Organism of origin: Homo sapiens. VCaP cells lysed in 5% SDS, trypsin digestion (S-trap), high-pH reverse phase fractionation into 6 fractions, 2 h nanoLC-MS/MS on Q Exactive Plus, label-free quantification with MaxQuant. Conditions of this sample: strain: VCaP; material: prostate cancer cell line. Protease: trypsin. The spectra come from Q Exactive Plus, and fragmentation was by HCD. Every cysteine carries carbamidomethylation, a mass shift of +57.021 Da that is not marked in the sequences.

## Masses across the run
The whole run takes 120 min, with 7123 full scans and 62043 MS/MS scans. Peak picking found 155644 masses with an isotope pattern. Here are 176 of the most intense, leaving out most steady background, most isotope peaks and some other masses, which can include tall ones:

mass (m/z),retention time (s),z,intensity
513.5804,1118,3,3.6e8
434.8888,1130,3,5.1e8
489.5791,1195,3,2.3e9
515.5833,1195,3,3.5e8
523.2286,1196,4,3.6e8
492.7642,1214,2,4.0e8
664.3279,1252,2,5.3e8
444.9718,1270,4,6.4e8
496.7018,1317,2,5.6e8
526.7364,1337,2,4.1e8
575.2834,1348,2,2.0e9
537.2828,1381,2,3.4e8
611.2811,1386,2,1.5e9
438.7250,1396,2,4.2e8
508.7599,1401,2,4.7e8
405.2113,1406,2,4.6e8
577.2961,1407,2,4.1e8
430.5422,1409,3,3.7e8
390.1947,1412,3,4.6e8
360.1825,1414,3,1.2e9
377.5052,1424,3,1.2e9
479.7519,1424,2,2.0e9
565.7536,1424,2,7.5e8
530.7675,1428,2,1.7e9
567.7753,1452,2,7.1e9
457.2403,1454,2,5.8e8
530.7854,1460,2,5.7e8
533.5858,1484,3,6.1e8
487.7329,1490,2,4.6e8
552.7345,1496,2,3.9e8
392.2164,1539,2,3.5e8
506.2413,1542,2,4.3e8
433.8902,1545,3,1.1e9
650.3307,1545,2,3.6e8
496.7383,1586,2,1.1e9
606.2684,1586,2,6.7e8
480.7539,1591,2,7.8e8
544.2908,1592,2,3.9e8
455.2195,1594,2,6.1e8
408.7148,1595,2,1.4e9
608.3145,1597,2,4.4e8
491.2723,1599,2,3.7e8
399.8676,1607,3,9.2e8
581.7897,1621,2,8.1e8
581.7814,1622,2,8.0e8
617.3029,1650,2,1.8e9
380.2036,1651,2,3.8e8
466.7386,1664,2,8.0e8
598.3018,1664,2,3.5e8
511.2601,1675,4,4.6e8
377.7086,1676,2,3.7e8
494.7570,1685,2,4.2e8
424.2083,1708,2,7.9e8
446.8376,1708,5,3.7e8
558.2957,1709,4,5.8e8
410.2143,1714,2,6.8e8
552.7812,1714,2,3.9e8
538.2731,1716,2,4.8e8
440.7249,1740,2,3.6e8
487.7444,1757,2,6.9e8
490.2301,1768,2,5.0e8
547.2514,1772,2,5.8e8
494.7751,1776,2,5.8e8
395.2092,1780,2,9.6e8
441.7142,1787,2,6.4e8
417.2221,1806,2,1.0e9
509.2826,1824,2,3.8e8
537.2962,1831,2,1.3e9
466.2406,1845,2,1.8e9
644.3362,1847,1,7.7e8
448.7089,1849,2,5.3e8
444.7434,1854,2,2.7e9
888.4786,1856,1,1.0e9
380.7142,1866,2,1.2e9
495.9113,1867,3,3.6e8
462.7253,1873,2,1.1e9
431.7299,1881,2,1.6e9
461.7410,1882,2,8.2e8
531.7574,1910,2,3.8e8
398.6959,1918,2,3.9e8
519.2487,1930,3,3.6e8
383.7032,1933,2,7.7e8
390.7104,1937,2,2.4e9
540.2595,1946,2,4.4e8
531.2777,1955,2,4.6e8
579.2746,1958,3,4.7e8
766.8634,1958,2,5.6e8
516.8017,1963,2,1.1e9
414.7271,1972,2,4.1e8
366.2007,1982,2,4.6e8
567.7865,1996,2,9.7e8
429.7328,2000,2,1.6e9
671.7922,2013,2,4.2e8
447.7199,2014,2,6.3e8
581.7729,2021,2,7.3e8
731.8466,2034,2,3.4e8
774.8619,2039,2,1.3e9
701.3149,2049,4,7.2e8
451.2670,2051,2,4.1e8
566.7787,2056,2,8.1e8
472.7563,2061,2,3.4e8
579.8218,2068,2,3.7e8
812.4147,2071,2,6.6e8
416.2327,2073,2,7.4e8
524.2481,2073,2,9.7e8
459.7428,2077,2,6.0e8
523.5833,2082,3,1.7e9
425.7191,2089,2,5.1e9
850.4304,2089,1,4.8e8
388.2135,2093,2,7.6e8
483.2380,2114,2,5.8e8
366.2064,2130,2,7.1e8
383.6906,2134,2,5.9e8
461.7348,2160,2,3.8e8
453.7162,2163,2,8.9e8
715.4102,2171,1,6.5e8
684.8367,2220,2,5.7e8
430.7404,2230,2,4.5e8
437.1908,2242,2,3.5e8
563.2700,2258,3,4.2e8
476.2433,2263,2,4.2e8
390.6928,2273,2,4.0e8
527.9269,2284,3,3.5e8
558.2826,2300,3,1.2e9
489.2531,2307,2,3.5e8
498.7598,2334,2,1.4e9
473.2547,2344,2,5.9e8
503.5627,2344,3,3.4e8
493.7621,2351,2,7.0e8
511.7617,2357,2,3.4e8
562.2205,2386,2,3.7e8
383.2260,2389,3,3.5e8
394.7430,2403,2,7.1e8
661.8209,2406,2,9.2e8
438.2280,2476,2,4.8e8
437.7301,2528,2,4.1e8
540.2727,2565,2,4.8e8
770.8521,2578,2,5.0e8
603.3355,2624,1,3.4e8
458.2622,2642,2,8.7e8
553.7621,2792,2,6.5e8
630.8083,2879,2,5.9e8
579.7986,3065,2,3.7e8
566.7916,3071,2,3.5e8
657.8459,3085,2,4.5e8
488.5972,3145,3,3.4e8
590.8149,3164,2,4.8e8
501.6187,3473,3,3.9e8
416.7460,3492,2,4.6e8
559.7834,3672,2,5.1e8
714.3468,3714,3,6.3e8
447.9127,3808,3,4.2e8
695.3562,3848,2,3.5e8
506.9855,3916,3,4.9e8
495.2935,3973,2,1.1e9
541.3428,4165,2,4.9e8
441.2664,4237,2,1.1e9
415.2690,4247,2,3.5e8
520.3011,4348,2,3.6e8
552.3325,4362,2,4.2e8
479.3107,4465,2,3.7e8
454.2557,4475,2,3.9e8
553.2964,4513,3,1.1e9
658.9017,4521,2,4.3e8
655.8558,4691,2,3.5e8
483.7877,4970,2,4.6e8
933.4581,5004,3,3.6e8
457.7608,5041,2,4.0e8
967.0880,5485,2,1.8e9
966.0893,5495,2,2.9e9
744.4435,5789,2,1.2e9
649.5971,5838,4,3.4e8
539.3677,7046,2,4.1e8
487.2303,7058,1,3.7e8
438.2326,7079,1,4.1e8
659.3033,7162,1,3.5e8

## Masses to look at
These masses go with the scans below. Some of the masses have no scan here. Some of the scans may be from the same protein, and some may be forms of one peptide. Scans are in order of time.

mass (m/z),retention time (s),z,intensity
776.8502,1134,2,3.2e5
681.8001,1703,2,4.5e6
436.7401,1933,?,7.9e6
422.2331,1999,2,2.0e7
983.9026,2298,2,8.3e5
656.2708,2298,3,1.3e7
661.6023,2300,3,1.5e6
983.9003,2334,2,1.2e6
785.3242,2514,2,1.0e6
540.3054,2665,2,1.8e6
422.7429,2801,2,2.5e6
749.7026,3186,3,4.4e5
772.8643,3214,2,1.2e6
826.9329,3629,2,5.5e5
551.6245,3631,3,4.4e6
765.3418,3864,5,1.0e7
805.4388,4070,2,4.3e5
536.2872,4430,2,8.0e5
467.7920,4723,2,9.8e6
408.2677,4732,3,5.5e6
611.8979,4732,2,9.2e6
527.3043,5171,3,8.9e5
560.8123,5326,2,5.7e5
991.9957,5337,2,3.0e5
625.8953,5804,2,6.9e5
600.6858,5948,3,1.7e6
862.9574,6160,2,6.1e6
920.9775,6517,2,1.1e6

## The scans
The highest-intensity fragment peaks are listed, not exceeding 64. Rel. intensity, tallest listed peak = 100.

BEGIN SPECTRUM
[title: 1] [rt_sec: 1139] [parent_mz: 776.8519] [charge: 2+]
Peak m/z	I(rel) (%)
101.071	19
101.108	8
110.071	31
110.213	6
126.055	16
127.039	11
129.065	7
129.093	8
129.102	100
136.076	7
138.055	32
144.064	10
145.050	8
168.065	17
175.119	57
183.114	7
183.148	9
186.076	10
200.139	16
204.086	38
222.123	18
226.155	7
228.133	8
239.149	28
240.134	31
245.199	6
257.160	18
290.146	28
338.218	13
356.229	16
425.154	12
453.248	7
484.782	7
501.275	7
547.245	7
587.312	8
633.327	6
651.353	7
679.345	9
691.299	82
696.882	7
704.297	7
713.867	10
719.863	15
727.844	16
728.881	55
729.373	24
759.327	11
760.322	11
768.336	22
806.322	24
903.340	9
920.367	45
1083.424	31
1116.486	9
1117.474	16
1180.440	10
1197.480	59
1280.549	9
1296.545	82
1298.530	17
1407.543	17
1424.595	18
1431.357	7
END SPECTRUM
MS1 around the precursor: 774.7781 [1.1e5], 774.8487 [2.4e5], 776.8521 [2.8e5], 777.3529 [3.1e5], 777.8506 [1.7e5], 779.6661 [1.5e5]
Peptide: KQVNYNDGSQEDR
Confidence: near certain
Fragment annotation:
mz,ion
101.071,imm(Q)
101.108,a1
136.076,imm(Y)
175.119,y1
200.139,internal QV-CO
228.133,internal QV
239.149,b2-H2O
240.134,b2-NH3
257.160,b2
290.146,y2
338.218,b3-H2O
356.229,b3
453.248,b4-NH3
547.245,y4
633.327,b5
691.299,y6
704.297,y12-NH3++
729.373,b6-H2O
768.336,prec-NH3++
806.322,y7
903.340,y8-NH3
920.367,y8
1083.424,y9
1116.486,b10-H2O
1117.474,b10-NH3
1180.440,y10-NH3
1197.480,y10
1296.545,y11
1424.595,y12

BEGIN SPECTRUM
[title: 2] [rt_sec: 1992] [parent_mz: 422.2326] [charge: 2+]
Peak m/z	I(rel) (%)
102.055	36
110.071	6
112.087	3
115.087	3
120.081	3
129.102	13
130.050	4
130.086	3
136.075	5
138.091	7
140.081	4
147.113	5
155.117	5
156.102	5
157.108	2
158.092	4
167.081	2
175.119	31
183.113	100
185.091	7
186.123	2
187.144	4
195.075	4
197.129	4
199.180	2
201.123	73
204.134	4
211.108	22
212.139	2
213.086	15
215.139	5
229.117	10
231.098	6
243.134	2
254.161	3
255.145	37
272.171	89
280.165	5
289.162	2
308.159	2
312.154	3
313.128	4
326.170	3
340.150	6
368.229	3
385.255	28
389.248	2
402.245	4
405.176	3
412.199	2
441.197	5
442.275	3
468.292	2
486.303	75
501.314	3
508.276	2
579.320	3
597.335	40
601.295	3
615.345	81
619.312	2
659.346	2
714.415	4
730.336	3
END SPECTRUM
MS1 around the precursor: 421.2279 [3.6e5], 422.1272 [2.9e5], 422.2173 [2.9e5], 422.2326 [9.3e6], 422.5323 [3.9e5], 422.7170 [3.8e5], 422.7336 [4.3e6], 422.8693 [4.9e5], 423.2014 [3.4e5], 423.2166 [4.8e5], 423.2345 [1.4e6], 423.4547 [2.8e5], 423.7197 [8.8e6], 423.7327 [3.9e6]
Peptide: EVETLPR
Confidence: near certain
Fragment annotation:
mz,ion
102.055,a1
112.087,imm(R-NH3)
157.108,y1-H2O
158.092,y1-NH3
175.119,y1
187.144,internal TL-CO
197.129,internal TL-H2O
201.123,a2
211.108,b2-H2O
213.086,internal ET-H2O
215.139,internal TL
229.117,b2
231.098,internal ET
254.161,y2-H2O
255.145,y2-NH3
272.171,y2
340.150,b3-H2O
368.229,y3-NH3
385.255,y3
441.197,b4-H2O
468.292,y4-H2O
486.303,y4
597.335,y5-H2O
615.345,y5
714.415,y6

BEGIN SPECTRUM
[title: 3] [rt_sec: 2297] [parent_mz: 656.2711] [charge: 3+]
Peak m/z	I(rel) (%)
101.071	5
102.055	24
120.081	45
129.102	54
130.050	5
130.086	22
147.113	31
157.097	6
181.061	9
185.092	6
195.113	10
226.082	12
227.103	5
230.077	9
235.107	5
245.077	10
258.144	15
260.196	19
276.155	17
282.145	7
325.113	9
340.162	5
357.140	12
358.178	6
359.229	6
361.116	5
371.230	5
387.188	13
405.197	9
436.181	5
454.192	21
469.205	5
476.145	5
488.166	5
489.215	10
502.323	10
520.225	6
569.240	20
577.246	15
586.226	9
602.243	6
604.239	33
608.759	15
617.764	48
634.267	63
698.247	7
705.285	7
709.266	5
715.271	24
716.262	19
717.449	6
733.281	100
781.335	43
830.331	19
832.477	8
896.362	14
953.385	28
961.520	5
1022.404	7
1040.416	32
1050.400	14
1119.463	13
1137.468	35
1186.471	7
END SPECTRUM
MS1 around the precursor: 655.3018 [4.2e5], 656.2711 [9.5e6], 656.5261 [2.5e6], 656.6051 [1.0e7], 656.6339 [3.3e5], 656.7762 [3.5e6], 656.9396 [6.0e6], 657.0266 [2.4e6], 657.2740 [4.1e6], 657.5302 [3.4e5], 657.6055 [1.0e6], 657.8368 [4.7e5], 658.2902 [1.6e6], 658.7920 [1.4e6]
Peptide: KNDMDEPPSGDFGGDEEK
Confidence: near certain
Fragment annotation:
mz,ion
102.055,imm(E)
120.081,imm(F)
129.102,y1-H2O
130.086,y1-NH3
147.113,y1
157.097,internal PS-CO
185.092,internal PS
195.113,internal PP
227.103,internal EP
230.077,internal ND
245.077,internal DE
258.144,y2-H2O
276.155,y2
282.145,internal PPS
340.162,b3-H2O
357.140,internal PSGD
361.116,internal NDM
387.188,y3-H2O
405.197,y3
454.192,internal PPSGD
476.145,internal NDMD
489.215,b4
520.225,y4
569.240,y11++
577.246,y5
586.226,b5-H2O
604.239,b5
608.759,y12-H2O++
617.764,y12++
634.267,y6
705.285,a6
715.271,b6-H2O
716.262,b6-NH3
733.281,b6
781.335,y7
830.331,b7
896.362,y8
953.385,y9
1022.404,y10-H2O
1040.416,y10
1119.463,y11-H2O
1137.468,y11
1186.471,b11

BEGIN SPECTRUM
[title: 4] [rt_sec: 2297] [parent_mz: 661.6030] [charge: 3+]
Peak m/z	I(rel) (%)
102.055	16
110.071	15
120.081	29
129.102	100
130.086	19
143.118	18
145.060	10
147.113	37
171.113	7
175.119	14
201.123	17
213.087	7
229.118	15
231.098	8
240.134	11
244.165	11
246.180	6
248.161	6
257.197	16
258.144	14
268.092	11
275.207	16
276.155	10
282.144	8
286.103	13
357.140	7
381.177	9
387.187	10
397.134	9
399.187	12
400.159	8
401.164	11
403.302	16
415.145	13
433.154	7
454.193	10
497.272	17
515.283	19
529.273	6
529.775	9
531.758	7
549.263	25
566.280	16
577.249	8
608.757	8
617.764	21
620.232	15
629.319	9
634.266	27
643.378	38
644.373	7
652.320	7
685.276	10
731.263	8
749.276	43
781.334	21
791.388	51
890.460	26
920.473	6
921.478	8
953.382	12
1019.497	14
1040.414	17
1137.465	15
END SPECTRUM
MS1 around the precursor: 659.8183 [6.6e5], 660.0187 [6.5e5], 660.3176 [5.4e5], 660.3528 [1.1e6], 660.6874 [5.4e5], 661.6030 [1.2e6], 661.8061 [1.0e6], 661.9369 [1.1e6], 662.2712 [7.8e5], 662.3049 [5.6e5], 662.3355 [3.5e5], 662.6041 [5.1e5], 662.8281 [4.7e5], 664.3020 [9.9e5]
Compared with scan 3, the neutral mass is about 16.00 Da heavier. Shared peaks include scan 3's y2, y5, y6, y7, y9, y10, y11 and y12++. Moved by the same mass: that scan's b5 to 620.232, b6 to 749.276.
Peptide: KNDM(+15.99)DEPPSGDFGGDEEK
Confidence: near certain
Fragment annotation:
mz,ion
102.055,imm(E)
120.081,imm(F)
129.102,y1-H2O
130.086,y1-NH3
147.113,y1
258.144,y2-H2O
276.155,y2
282.144,internal PPS
357.140,internal PSGD
387.187,y3-H2O
454.193,internal PPSGD
577.249,y5
608.757,y12-H2O++
617.764,y12++
620.232,b5
634.266,y6
685.276,b6-CH4SO
731.263,b6-H2O
749.276,b6
781.334,y7
953.382,y9
1040.414,y10
1137.465,y11

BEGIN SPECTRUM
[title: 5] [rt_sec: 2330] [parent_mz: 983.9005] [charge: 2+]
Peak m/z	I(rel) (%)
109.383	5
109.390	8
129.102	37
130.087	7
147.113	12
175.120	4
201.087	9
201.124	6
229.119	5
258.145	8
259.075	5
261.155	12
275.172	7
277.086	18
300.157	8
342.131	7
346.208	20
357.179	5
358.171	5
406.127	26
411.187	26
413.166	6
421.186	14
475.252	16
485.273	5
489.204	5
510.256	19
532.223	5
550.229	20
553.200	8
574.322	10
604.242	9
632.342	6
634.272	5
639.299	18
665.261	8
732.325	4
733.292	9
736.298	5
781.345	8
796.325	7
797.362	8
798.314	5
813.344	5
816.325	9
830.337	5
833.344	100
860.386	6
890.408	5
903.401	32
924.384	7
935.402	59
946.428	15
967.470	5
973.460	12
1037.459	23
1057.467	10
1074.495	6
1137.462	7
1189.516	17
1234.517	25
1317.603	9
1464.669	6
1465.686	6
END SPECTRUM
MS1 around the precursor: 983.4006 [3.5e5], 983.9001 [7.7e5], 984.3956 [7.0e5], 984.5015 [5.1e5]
The same neutral mass as scan 3, at another charge. Shared peaks include scan 3's b4, b5, b6, b7, y1, y6, y7 and y11.
Peptide: KNDMDEPPSGDFGGDEEK
Confidence: very likely
Fragment annotation:
mz,ion
129.102,y1-H2O
130.087,y1-NH3
147.113,y1
258.145,y2-H2O
358.171,b3
489.204,b4
604.242,b5
634.272,y6
733.292,b6
781.345,y7
796.325,y15-H2O++
830.337,b7
1137.462,y11
1234.517,y12

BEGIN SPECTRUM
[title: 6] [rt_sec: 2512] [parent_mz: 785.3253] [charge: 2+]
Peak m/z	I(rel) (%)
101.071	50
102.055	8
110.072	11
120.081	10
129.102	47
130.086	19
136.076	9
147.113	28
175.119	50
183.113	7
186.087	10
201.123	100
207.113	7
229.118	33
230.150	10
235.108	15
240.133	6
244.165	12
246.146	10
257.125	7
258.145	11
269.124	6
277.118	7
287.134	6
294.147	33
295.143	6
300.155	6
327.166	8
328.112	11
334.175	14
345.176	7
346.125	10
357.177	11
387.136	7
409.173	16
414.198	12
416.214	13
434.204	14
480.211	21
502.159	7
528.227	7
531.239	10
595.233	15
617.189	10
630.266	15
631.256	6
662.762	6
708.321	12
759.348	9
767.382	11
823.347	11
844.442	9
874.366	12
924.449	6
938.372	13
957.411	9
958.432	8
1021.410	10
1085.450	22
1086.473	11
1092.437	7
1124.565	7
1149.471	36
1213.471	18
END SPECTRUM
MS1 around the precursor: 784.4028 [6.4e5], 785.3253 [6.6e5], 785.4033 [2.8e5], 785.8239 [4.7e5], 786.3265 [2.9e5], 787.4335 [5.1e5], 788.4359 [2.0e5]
Peptide: DLQGAM(+15.99)DDLDADM(+15.99)K
Confidence: near certain
Fragment annotation:
mz,ion
101.071,imm(Q)
129.102,y1-H2O
130.086,y1-NH3
147.113,y1
201.123,a2
229.118,b2
230.150,y2-CH4SO
257.125,internal QGA
277.118,y2-NH3
294.147,y2
300.155,internal LDA
345.176,y3-CH4SO
357.177,b3
409.173,y3
414.198,b4
416.214,y4-CH4SO
480.211,y4
531.239,y5-CH4SO
595.233,y5
662.762,y12-NH3++
708.321,y6
759.348,y7-CH4SO
823.347,y7
938.372,y8
1021.410,y9-CH4SO
1149.471,y11-CH4SO
1213.471,y11

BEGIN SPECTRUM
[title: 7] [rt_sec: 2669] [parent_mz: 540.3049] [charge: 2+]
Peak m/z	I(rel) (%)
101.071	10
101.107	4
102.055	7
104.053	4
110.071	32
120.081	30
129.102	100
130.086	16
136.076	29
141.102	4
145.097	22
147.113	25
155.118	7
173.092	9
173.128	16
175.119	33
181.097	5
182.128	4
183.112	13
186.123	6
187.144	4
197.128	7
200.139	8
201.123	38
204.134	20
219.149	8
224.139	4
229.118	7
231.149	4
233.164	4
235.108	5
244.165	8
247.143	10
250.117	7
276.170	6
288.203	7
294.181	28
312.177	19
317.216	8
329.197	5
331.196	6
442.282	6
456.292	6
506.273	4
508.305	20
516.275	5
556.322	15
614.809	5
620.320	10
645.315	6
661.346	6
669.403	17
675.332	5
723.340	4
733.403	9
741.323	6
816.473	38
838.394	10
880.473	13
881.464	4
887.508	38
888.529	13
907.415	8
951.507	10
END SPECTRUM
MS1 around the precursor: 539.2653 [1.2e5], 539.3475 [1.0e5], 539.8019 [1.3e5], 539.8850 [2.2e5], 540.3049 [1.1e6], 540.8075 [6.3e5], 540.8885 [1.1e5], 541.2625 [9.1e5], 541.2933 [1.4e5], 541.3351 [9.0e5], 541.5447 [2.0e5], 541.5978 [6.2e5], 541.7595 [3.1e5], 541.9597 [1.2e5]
Peptide: KAFLNAIM(+15.99)R
Confidence: near certain
Fragment annotation:
mz,ion
101.107,a1
104.053,imm(M)
120.081,imm(F)
175.119,y1
182.128,b2-H2O
183.112,b2-NH3
200.139,b2
329.197,b3-H2O
442.282,b4-H2O
506.273,y4
508.305,prec-CH4SO++
556.322,b5-H2O
620.320,y5
669.403,y6-CH4SO
733.403,y6
816.473,y7-CH4SO
880.473,y7
887.508,y8-CH4SO
951.507,y8

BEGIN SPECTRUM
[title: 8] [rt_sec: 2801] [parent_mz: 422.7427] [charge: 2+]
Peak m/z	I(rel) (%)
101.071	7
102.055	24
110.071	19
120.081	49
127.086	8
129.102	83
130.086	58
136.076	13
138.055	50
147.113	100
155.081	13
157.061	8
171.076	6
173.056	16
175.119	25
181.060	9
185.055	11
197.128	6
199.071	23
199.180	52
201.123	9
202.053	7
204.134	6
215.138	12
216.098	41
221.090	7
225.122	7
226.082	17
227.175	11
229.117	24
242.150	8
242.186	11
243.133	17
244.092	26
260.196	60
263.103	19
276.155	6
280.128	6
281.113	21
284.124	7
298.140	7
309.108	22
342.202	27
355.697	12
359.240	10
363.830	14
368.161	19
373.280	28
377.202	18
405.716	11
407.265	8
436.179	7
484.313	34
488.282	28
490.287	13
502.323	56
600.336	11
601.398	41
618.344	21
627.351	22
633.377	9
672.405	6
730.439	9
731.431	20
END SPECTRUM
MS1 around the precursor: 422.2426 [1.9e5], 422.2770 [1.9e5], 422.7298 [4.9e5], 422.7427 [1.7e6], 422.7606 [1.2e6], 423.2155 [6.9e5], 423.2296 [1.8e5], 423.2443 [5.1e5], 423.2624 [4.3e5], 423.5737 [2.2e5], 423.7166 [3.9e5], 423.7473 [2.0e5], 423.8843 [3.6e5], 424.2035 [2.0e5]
Peptide: NEVELLK
Confidence: near certain
Fragment annotation:
mz,ion
102.055,imm(E)
129.102,y1-H2O
130.086,y1-NH3
147.113,y1
216.098,a2
226.082,b2-H2O
242.186,y2-H2O
244.092,b2
260.196,y2
342.202,internal VEL
373.280,y3
484.313,y4-H2O
502.323,y4
730.439,y6

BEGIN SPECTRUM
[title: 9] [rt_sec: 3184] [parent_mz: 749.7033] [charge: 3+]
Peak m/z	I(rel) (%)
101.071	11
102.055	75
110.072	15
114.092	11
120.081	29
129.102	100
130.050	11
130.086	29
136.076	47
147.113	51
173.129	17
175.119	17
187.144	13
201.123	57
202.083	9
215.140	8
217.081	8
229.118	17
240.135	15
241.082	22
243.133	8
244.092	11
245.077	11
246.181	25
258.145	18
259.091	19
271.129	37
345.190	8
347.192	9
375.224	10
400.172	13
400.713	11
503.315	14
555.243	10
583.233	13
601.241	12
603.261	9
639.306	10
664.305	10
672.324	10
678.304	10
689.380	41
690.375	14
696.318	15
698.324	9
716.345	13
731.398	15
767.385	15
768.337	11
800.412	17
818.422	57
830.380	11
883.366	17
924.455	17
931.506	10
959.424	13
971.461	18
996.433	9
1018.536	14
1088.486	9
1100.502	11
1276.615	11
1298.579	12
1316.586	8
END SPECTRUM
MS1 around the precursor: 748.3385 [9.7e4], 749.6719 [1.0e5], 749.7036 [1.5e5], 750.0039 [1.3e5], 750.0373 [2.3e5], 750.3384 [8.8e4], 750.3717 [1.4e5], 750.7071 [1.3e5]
Peptide: (+27.99)-IEENSLKEEESIEGEKEVK
Confidence: very likely
Fragment annotation:
mz,ion
102.055,imm(E)
114.092,a1
129.102,y1-H2O
130.086,y1-NH3
147.113,y1
173.129,internal SL-CO
201.123,internal SL
202.083,internal NS
217.081,internal ES
229.118,internal EV
240.135,internal KE-H2O
241.082,internal EE-H2O
243.133,a2
244.092,internal EN
246.181,y2
258.145,internal KE
259.091,internal EE
271.129,b2
345.190,y6++
375.224,y3
400.172,b3
400.713,y7-H2O++
503.315,y4
583.233,b5-H2O
601.241,b5
689.380,y6
696.318,b6-H2O
767.385,y13++
800.412,y7-H2O
818.422,y7
924.455,y16++
931.506,y8
971.461,b8
1018.536,y9
1100.502,b9
1276.615,y11
1298.579,b11-H2O
1316.586,b11

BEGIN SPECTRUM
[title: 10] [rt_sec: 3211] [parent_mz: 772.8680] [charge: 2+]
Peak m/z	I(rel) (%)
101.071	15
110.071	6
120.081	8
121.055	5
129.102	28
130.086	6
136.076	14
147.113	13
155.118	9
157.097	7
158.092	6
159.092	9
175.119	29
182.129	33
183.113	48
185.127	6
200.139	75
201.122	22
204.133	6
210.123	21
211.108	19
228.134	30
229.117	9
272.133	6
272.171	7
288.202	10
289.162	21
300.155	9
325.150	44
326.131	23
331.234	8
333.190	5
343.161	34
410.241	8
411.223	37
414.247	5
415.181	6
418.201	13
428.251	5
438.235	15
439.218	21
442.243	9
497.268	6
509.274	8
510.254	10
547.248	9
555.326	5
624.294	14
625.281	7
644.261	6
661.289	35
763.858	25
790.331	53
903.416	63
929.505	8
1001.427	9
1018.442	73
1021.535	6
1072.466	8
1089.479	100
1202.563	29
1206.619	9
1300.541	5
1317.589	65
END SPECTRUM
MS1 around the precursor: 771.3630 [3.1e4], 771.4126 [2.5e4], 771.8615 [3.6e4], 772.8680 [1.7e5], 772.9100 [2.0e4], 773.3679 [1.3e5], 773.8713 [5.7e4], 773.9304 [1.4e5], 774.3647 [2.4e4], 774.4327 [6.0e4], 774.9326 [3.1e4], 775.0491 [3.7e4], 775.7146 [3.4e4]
Peptide: QVDIADIENEENR
Confidence: near certain
Fragment annotation:
mz,ion
101.071,a1
158.092,y1-NH3
175.119,y1
185.127,internal IA
200.139,a2
201.122,internal DI-CO
210.123,b2-H2O
211.108,b2-NH3
228.134,b2
229.117,internal DI
272.133,y2-NH3
289.162,y2
300.155,internal DIA
325.150,b3-H2O
326.131,b3-NH3
343.161,b3
415.181,internal DIAD
418.201,y3
438.235,b4-H2O
439.218,b4-NH3
509.274,b5-H2O
510.254,b5-NH3
547.248,y4
624.294,b6-H2O
625.281,b6-NH3
644.261,y5-NH3
661.289,y5
763.858,prec-H2O++
790.331,y6
903.416,y7
1018.442,y8
1089.479,y9
1202.563,y10
1317.589,y11

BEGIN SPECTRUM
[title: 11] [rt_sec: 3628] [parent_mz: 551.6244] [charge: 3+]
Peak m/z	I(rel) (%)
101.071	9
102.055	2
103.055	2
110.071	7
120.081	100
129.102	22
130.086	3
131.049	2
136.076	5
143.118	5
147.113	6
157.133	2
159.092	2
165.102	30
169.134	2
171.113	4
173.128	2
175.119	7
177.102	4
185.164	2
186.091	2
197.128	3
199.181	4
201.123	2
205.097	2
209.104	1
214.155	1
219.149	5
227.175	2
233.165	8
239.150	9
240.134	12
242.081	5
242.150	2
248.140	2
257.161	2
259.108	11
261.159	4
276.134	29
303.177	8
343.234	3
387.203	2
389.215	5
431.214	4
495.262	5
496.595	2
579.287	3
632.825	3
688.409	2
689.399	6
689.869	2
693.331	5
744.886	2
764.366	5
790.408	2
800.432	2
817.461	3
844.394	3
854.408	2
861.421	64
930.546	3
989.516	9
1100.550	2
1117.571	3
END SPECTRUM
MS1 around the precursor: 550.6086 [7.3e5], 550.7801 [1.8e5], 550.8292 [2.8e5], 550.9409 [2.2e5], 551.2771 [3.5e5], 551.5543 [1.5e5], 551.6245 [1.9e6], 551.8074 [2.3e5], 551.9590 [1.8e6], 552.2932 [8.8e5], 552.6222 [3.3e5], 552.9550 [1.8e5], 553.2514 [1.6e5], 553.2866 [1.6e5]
Peptide: FQLFQKPANFEQR
Confidence: near certain
Fragment annotation:
mz,ion
101.071,imm(Q)
102.055,imm(E)
120.081,imm(F)
175.119,y1
214.155,internal QL-CO
233.165,internal LF-CO
242.150,internal QL
248.140,a2
257.161,internal QK
259.108,b2-NH3
261.159,internal LF
276.134,b2
303.177,y2
389.215,b3
431.214,y7++
495.262,y8++
579.287,y4
632.825,y10++
693.331,y5
744.886,y12-NH3++
764.366,y6
844.394,y7-NH3
861.421,y7
989.516,y8
1100.550,y9-NH3
1117.571,y9

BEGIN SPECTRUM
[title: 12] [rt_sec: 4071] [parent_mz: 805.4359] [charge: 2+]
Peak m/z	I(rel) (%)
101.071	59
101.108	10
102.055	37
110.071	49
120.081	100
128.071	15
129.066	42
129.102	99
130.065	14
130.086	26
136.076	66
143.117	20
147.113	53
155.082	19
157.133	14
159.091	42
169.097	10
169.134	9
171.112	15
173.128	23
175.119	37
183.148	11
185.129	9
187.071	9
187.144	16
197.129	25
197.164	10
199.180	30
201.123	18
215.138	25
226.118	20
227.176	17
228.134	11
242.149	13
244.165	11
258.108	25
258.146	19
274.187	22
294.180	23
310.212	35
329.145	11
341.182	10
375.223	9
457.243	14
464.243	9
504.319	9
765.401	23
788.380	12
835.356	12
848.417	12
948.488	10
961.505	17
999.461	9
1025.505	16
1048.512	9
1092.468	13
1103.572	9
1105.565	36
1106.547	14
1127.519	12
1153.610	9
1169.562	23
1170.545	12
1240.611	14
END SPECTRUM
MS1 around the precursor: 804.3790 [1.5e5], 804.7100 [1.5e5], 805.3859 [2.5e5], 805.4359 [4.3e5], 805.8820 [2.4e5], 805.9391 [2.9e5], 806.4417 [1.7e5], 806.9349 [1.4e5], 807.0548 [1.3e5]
Peptide: KIQLQEDINAYFK
Confidence: near certain
Fragment annotation:
mz,ion
101.071,imm(Q)
101.108,a1
102.055,imm(E)
120.081,imm(F)
129.102,y1-H2O
130.086,y1-NH3
136.076,imm(Y)
147.113,y1
294.180,y2
457.243,y3
999.461,y8
1127.519,y9
1153.610,b10
1240.611,y10

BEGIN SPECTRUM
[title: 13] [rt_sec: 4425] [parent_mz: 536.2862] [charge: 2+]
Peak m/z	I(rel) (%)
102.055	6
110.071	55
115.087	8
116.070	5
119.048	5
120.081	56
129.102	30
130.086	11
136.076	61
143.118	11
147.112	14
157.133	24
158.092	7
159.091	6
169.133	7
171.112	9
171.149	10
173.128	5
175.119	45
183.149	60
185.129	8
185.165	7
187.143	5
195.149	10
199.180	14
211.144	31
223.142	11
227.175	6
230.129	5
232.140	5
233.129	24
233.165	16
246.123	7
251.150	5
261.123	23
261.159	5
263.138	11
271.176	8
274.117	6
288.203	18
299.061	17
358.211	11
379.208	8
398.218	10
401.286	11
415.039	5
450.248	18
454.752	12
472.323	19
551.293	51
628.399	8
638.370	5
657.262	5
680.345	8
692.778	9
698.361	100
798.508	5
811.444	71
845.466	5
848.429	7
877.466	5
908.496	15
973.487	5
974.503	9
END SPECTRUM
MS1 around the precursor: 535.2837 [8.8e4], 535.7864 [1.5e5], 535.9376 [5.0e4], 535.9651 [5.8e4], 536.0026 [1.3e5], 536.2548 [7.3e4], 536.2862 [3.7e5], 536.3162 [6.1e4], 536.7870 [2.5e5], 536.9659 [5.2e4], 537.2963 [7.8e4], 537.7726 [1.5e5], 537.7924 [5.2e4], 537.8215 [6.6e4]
Peptide: YPLFTAFGR
Confidence: near certain
Fragment annotation:
mz,ion
120.081,imm(F)
136.076,imm(Y)
158.092,y1-NH3
175.119,y1
183.149,internal PL-CO
211.144,internal PL
232.140,y2
233.129,a2
233.165,internal LF-CO
261.123,b2
261.159,internal LF
358.211,internal PLF
379.208,y3
450.248,y4
454.752,y8++
551.293,y5
680.345,y6-H2O
698.361,y6
811.444,y7
908.496,y8

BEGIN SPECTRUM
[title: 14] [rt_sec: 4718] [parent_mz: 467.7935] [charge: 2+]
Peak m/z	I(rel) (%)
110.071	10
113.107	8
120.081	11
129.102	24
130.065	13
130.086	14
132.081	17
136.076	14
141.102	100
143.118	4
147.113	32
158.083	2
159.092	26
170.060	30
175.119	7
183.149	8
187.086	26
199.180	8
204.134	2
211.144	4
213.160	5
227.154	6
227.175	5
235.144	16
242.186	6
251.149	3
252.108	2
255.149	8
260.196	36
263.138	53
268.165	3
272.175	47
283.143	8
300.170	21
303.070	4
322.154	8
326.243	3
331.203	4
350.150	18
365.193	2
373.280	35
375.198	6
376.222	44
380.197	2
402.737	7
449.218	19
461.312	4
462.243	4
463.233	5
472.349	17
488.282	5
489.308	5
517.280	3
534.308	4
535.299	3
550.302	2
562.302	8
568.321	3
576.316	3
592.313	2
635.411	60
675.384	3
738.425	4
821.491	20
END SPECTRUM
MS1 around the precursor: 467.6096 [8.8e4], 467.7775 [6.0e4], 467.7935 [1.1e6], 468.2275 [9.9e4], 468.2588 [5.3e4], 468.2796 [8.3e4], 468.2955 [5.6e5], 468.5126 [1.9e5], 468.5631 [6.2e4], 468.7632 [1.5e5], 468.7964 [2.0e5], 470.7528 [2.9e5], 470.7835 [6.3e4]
Peptide: LWYVLLK
Confidence: near certain
Fragment annotation:
mz,ion
129.102,y1-H2O
130.086,y1-NH3
136.076,imm(Y)
147.113,y1
159.092,imm(W)
242.186,y2-H2O
260.196,y2
272.175,a2
300.170,b2
326.243,internal VLL
373.280,y3
376.222,internal YVL
402.737,y6-NH3++
449.218,internal WYV
463.233,b3
472.349,y4
489.308,internal YVLL
534.308,a4
562.302,b4
635.411,y5
675.384,b5
821.491,y6

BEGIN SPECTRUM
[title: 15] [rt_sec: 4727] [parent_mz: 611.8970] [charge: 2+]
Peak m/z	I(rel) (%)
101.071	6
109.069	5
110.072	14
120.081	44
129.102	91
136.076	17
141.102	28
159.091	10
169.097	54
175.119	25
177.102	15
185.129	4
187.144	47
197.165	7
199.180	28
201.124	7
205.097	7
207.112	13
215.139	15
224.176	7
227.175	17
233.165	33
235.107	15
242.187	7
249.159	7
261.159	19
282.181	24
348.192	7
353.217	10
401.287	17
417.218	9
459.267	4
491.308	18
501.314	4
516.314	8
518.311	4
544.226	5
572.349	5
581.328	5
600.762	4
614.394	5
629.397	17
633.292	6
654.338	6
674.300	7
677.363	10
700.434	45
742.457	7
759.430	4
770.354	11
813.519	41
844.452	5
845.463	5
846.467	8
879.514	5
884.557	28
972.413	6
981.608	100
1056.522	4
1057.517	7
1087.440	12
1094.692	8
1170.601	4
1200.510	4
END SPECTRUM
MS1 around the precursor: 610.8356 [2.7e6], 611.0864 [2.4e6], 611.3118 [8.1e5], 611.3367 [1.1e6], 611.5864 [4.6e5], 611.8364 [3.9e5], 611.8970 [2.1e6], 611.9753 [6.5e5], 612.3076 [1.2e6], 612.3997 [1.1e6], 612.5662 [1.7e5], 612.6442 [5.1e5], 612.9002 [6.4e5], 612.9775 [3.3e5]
Peptide: KLPAIALDLLR
Confidence: near certain
Fragment annotation:
mz,ion
175.119,y1
224.176,b2-H2O
242.187,b2
282.181,internal LPA
353.217,internal PAIA
401.287,y3
491.308,y9++
516.314,y4
581.328,internal PAIALD
629.397,y5
700.434,y6
813.519,y7
884.557,y8
981.608,y9
1094.692,y10
Likely also present: ILFIFIDSDHTDNQR/3 at m/z 611.98, with b2 227.175, y3 417.218, y5 633.292, y6 770.354, y8 972.413, y9 1087.440

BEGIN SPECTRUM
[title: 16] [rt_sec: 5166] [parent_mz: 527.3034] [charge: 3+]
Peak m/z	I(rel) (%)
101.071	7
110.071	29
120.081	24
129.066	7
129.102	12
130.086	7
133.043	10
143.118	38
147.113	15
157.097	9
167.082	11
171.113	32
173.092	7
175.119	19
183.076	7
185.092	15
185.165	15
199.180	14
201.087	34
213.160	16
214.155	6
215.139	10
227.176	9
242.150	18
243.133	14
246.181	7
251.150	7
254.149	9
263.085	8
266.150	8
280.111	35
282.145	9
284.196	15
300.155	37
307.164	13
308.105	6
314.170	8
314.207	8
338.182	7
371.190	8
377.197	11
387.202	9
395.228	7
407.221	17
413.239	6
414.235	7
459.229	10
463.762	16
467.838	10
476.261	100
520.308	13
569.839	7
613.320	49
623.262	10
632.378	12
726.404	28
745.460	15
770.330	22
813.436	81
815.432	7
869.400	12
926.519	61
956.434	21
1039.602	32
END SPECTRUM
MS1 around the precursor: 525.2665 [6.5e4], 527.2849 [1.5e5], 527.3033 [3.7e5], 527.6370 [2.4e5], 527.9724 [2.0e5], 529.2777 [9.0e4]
Peptide: AGIEAVLLSLHPGFR
Confidence: near certain
Fragment annotation:
mz,ion
101.071,a2
110.071,imm(H)
120.081,imm(F)
129.066,b2
143.118,internal GI-CO
171.113,internal GI
173.092,internal EA-CO
175.119,y1
183.076,internal EA-H2O
185.165,internal VL-CO
199.180,internal LL-CO
201.087,internal EA
213.160,internal VL
214.155,a3
215.139,internal IE-CO
227.176,internal LL
242.150,b3
243.133,internal IE
251.150,internal LH
282.145,internal GIE-H2O
284.196,internal AVL
300.155,internal GIE
307.164,y5++
314.170,internal IEA
314.207,internal LLS
338.182,internal SLH
371.190,b4
407.221,y7++
413.239,internal IEAV
463.762,y8++
476.261,y4
520.308,y9++
569.839,y10++
613.320,y5
726.404,y6
813.436,y7
926.519,y8
1039.602,y9

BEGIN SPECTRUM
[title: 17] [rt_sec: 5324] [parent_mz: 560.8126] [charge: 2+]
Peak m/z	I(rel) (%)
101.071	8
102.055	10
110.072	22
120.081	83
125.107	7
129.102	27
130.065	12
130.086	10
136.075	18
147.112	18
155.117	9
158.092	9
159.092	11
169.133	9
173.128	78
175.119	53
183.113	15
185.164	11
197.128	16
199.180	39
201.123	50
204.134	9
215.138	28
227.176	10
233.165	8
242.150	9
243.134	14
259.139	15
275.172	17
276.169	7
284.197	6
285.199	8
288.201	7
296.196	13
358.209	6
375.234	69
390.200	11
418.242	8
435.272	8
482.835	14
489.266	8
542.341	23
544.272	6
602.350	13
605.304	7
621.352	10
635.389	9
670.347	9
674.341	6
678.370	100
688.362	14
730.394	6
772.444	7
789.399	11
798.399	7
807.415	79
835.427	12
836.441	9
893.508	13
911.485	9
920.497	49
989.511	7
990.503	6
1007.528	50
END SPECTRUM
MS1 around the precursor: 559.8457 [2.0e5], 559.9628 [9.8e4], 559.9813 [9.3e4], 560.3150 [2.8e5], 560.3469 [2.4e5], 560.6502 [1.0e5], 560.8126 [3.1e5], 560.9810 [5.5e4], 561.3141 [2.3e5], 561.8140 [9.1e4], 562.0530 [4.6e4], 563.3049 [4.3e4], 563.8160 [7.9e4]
Peptide: LSLEGWFLR
Confidence: near certain
Fragment annotation:
mz,ion
102.055,imm(E)
120.081,imm(F)
158.092,y1-NH3
159.092,imm(W)
173.128,a2
175.119,y1
183.113,b2-H2O
201.123,b2
215.138,internal LE-CO
243.134,internal LE
288.201,y2
296.196,b3-H2O
418.242,y3-NH3
435.272,y3
621.352,y4
678.370,y5
789.399,y6-H2O
807.415,y6
920.497,y7
989.511,y8-H2O
990.503,y8-NH3
1007.528,y8

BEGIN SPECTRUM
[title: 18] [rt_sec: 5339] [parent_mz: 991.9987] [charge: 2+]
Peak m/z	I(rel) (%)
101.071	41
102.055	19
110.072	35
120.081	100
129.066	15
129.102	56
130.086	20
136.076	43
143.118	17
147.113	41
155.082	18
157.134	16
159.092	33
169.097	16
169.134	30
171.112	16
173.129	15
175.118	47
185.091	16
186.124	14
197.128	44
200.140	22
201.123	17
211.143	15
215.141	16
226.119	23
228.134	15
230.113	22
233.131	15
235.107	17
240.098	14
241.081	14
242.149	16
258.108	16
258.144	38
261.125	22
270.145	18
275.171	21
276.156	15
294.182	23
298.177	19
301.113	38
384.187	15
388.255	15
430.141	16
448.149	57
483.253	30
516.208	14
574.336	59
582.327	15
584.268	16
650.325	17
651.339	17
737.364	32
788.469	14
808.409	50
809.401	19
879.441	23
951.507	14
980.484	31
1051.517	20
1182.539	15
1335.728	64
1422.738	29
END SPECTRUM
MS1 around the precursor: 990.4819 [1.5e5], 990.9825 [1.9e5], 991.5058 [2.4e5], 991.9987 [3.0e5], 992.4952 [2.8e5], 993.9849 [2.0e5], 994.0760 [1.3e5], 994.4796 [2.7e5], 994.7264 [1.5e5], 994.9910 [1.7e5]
Peptide: DGQM(+15.99)LSPSSLYTIWLQK
Confidence: near certain
Fragment annotation:
mz,ion
101.071,imm(Q)
129.102,y1-H2O
130.086,y1-NH3
136.076,imm(Y)
147.113,y1
159.092,imm(W)
258.144,y2-NH3
275.171,y2
298.177,internal LSP
301.113,b3
388.255,y3
430.141,b4-H2O
448.149,b4
574.336,y4
584.268,b6-CH4SO
788.469,y6
1335.728,y11

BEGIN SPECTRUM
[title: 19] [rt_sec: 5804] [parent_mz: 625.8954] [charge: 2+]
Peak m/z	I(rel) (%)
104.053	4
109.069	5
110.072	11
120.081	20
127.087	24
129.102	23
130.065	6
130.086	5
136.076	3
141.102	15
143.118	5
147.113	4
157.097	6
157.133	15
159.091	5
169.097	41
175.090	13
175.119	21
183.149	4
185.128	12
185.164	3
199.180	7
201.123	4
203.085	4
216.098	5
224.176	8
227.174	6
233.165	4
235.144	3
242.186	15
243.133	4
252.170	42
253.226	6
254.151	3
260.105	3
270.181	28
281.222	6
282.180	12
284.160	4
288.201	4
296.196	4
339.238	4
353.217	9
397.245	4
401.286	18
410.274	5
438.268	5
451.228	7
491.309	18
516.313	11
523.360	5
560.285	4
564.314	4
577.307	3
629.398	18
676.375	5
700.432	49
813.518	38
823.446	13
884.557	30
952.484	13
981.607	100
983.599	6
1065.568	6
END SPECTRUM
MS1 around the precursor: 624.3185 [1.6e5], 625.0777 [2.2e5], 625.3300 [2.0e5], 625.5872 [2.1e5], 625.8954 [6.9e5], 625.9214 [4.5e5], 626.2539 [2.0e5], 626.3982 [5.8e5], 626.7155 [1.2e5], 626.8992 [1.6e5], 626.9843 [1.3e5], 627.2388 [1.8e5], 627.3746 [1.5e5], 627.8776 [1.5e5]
Peptide: (+27.99)-KLPAIALDLLR
Confidence: toss-up
Close rivals: K(+27.99)LPAIALDLLR - toss-up
The site of the modification is ambiguous.
Fragment annotation (top candidate):
mz,ion
129.102,a1
141.102,internal PA-CO
157.097,b1
157.133,internal AI-CO
169.097,internal PA
175.119,y1
185.128,internal AI
199.180,internal LL-CO
227.174,internal LL
242.186,a2
252.170,b2-H2O
270.181,b2
282.180,internal LPA
288.201,y2
339.238,a3
353.217,internal PAIA
401.286,y3
410.274,a4
438.268,b4
491.309,y9++
516.313,y4
629.398,y5
700.432,y6
813.518,y7
884.557,y8
981.607,y9

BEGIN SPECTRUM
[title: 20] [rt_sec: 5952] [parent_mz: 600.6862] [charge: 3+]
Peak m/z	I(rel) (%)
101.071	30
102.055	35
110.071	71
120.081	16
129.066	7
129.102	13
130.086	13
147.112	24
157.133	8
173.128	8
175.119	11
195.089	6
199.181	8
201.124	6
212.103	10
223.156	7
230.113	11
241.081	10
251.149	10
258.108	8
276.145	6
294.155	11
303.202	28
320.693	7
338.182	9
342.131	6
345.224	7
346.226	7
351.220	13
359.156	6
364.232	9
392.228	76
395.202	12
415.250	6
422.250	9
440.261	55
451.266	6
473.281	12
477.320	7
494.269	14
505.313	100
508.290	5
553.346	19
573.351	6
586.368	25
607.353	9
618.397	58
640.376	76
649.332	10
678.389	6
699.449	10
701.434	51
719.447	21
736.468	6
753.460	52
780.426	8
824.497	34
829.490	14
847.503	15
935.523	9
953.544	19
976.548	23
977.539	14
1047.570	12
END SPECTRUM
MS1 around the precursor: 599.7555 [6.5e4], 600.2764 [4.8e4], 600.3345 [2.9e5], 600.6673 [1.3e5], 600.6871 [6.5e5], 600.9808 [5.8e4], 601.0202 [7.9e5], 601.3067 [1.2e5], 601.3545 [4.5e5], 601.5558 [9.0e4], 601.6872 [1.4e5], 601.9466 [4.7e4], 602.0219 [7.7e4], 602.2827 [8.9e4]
Peptide: (+27.99)-ILHLLTQEALSIHGVK
Confidence: very likely
Fragment annotation:
mz,ion
101.071,imm(Q)
102.055,imm(E)
110.071,imm(H)
129.102,y1-H2O
130.086,y1-NH3
147.112,y1
173.128,internal LS-CO
195.089,internal HG
201.124,internal LS
212.103,internal TQ-H2O
223.156,internal LH-CO
230.113,internal TQ
251.149,internal LH
258.108,internal QE
294.155,internal HGV
303.202,y3
320.693,y6++
338.182,internal SIH
351.220,b6-H2O++
359.156,internal TQE
364.232,a3
392.228,b3
395.202,internal SIHG
415.250,b7-H2O++
422.250,y4-H2O
440.261,y4
451.266,internal LSIH
477.320,a4
505.313,b4
553.346,y5
618.397,b5
640.376,y6
701.434,b6-H2O
719.447,b6
753.460,y7
824.497,y8
829.490,b7-H2O
847.503,b7
935.523,y9-H2O
953.544,y9
976.548,b8

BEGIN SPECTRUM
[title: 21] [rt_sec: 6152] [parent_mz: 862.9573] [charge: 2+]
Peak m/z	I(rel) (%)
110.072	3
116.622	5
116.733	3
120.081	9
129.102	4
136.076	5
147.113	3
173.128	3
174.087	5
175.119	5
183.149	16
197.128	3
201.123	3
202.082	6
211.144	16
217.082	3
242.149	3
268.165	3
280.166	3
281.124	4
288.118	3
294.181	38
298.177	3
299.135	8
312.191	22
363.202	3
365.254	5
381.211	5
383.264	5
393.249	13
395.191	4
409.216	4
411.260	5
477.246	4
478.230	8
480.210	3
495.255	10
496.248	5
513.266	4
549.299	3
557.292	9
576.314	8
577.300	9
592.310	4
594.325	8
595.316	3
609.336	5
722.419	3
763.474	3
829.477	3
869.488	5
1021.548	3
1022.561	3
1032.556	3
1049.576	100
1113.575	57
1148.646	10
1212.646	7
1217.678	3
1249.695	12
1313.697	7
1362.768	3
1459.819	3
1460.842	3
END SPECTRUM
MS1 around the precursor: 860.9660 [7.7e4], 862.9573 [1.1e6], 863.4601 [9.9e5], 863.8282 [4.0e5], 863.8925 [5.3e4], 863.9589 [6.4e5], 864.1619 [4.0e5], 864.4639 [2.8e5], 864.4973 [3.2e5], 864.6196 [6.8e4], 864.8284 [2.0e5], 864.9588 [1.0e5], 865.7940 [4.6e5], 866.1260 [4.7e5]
Peptide: NSPLTVPM(+15.99)FLSLFSR
Confidence: near certain
Fragment annotation:
mz,ion
120.081,imm(F)
174.087,a2
175.119,y1
202.082,b2
280.166,internal SPL-H2O
281.124,b3-H2O
294.181,internal PLT-H2O
298.177,internal SPL
299.135,b3
312.191,internal PLT
395.191,b4-NH3
409.216,y3
411.260,internal PLTV
495.255,b5-H2O
513.266,b5
557.292,y9++
592.310,y5-NH3
594.325,b6-H2O
609.336,y5
722.419,y6
869.488,y7
1049.576,y9-CH4SO
1113.575,y9
1148.646,y10-CH4SO
1212.646,y10
1249.695,y11-CH4SO
1313.697,y11

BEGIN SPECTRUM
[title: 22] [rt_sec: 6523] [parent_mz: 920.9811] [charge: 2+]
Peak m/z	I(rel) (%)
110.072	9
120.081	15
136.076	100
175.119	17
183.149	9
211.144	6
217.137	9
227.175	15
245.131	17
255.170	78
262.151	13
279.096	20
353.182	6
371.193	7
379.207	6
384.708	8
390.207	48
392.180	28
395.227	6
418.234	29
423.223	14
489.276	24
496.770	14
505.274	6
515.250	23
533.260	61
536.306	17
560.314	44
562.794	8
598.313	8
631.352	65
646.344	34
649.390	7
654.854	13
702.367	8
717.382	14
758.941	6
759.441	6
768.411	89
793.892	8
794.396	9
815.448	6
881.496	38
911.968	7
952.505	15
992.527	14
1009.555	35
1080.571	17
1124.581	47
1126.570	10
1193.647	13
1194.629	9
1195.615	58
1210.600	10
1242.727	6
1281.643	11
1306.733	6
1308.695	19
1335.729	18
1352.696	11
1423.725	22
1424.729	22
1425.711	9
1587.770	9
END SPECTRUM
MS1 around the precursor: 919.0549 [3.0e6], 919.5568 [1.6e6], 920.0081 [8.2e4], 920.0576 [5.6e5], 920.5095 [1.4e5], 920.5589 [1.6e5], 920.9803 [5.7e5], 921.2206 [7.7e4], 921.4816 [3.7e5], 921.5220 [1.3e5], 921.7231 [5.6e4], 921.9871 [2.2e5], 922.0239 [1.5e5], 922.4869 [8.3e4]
Peptide: (+27.99)-LLYDLADQLHAAVGASR
Confidence: very likely
Fragment annotation:
mz,ion
110.072,imm(H)
136.076,imm(Y)
175.119,y1
227.175,a2
255.170,b2
262.151,y2
279.096,internal YD
379.207,internal QLH
384.708,y8++
390.207,y4
392.180,internal LYD
418.234,b3
489.276,y5
496.770,y10-NH3++
505.274,y10++
515.250,b4-H2O
533.260,b4
560.314,y6
562.794,y11++
598.313,y12++
631.352,y7
646.344,b5
654.854,y13++
717.382,b6
768.411,y8
793.892,y15++
794.396,y15++ 13C
881.496,y9
911.968,prec-H2O++
992.527,y10-NH3
1009.555,y10
1124.581,y11
1195.615,y12
1210.600,b10
1281.643,b11
1308.695,y13
1352.696,b12
1423.725,y14
1424.729,y14 13C

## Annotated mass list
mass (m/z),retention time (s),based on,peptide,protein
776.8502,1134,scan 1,KQVNYNDGSQEDR,CHD4
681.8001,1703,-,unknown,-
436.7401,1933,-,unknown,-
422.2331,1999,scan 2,EVETLPR,UTRN
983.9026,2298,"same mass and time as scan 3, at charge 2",KNDMDEPPSGDFGGDEEK,CHD4
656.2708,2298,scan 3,KNDMDEPPSGDFGGDEEK,CHD4
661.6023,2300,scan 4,KNDM(+15.99)DEPPSGDFGGDEEK,CHD4
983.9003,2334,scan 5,KNDMDEPPSGDFGGDEEK,CHD4
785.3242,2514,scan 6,DLQGAM(+15.99)DDLDADM(+15.99)K,UTRN
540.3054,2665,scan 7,KAFLNAIM(+15.99)R,CHD4 (or a close relative)
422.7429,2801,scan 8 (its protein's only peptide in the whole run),NEVELLK,ENOX1 (or a close relative) (rests on one peptide)
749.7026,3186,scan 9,(+27.99)-IEENSLKEEESIEGEKEVK,CHD4
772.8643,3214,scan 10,QVDIADIENEENR,NBAS
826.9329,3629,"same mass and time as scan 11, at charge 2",FQLFQKPANFEQR,UTRN
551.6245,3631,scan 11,FQLFQKPANFEQR,UTRN
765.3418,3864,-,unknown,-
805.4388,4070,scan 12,KIQLQEDINAYFK,UTRN
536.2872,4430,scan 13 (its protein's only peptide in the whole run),YPLFTAFGR,SLC44A5 (rests on one peptide)
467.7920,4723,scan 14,LWYVLLK,MRPL47
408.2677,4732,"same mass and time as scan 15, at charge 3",KLPAIALDLLR,MYBBP1A
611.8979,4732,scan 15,KLPAIALDLLR,MYBBP1A
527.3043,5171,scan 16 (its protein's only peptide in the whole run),AGIEAVLLSLHPGFR,GDPGP1 (rests on one peptide)
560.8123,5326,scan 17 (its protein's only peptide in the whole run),LSLEGWFLR,LPAR2 (rests on one peptide)
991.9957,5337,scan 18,DGQM(+15.99)LSPSSLYTIWLQK,NBAS
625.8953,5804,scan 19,(+27.99)-KLPAIALDLLR (site uncertain),MYBBP1A
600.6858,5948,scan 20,(+27.99)-ILHLLTQEALSIHGVK,ALDH18A1
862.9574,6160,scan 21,NSPLTVPM(+15.99)FLSLFSR,MYBBP1A
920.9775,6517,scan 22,(+27.99)-LLYDLADQLHAAVGASR,ETFA

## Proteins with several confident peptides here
- Scans 1, 3, 4, 5, 7 and 9: 4 peptides of Chromodomain-helicase-DNA-binding protein 4 (CHD4, Q14839). These scans cover residues 577-594, 1341-1353, 1422-1430 and 1566-1584 of its 1912 residues. 1 of the peptides could also come from a close relative.
- Scans 2, 6, 11 and 12: 4 peptides of Utrophin (UTRN, P46939). These scans cover residues 265-271, 793-805, 1431-1443 and 2695-2708 of its 3433 residues.
- Scans 10 and 18: 2 peptides of NBAS subunit of NRZ tethering complex (NBAS, A2RRP1). These scans cover residues 1837-1853 and 2144-2156 of its 2371 residues.
- Scans 15, 19 and 21: 2 peptides of Myb-binding protein 1A (MYBBP1A, Q9BQG0). These scans cover residues 263-273 and 990-1004 of its 1328 residues.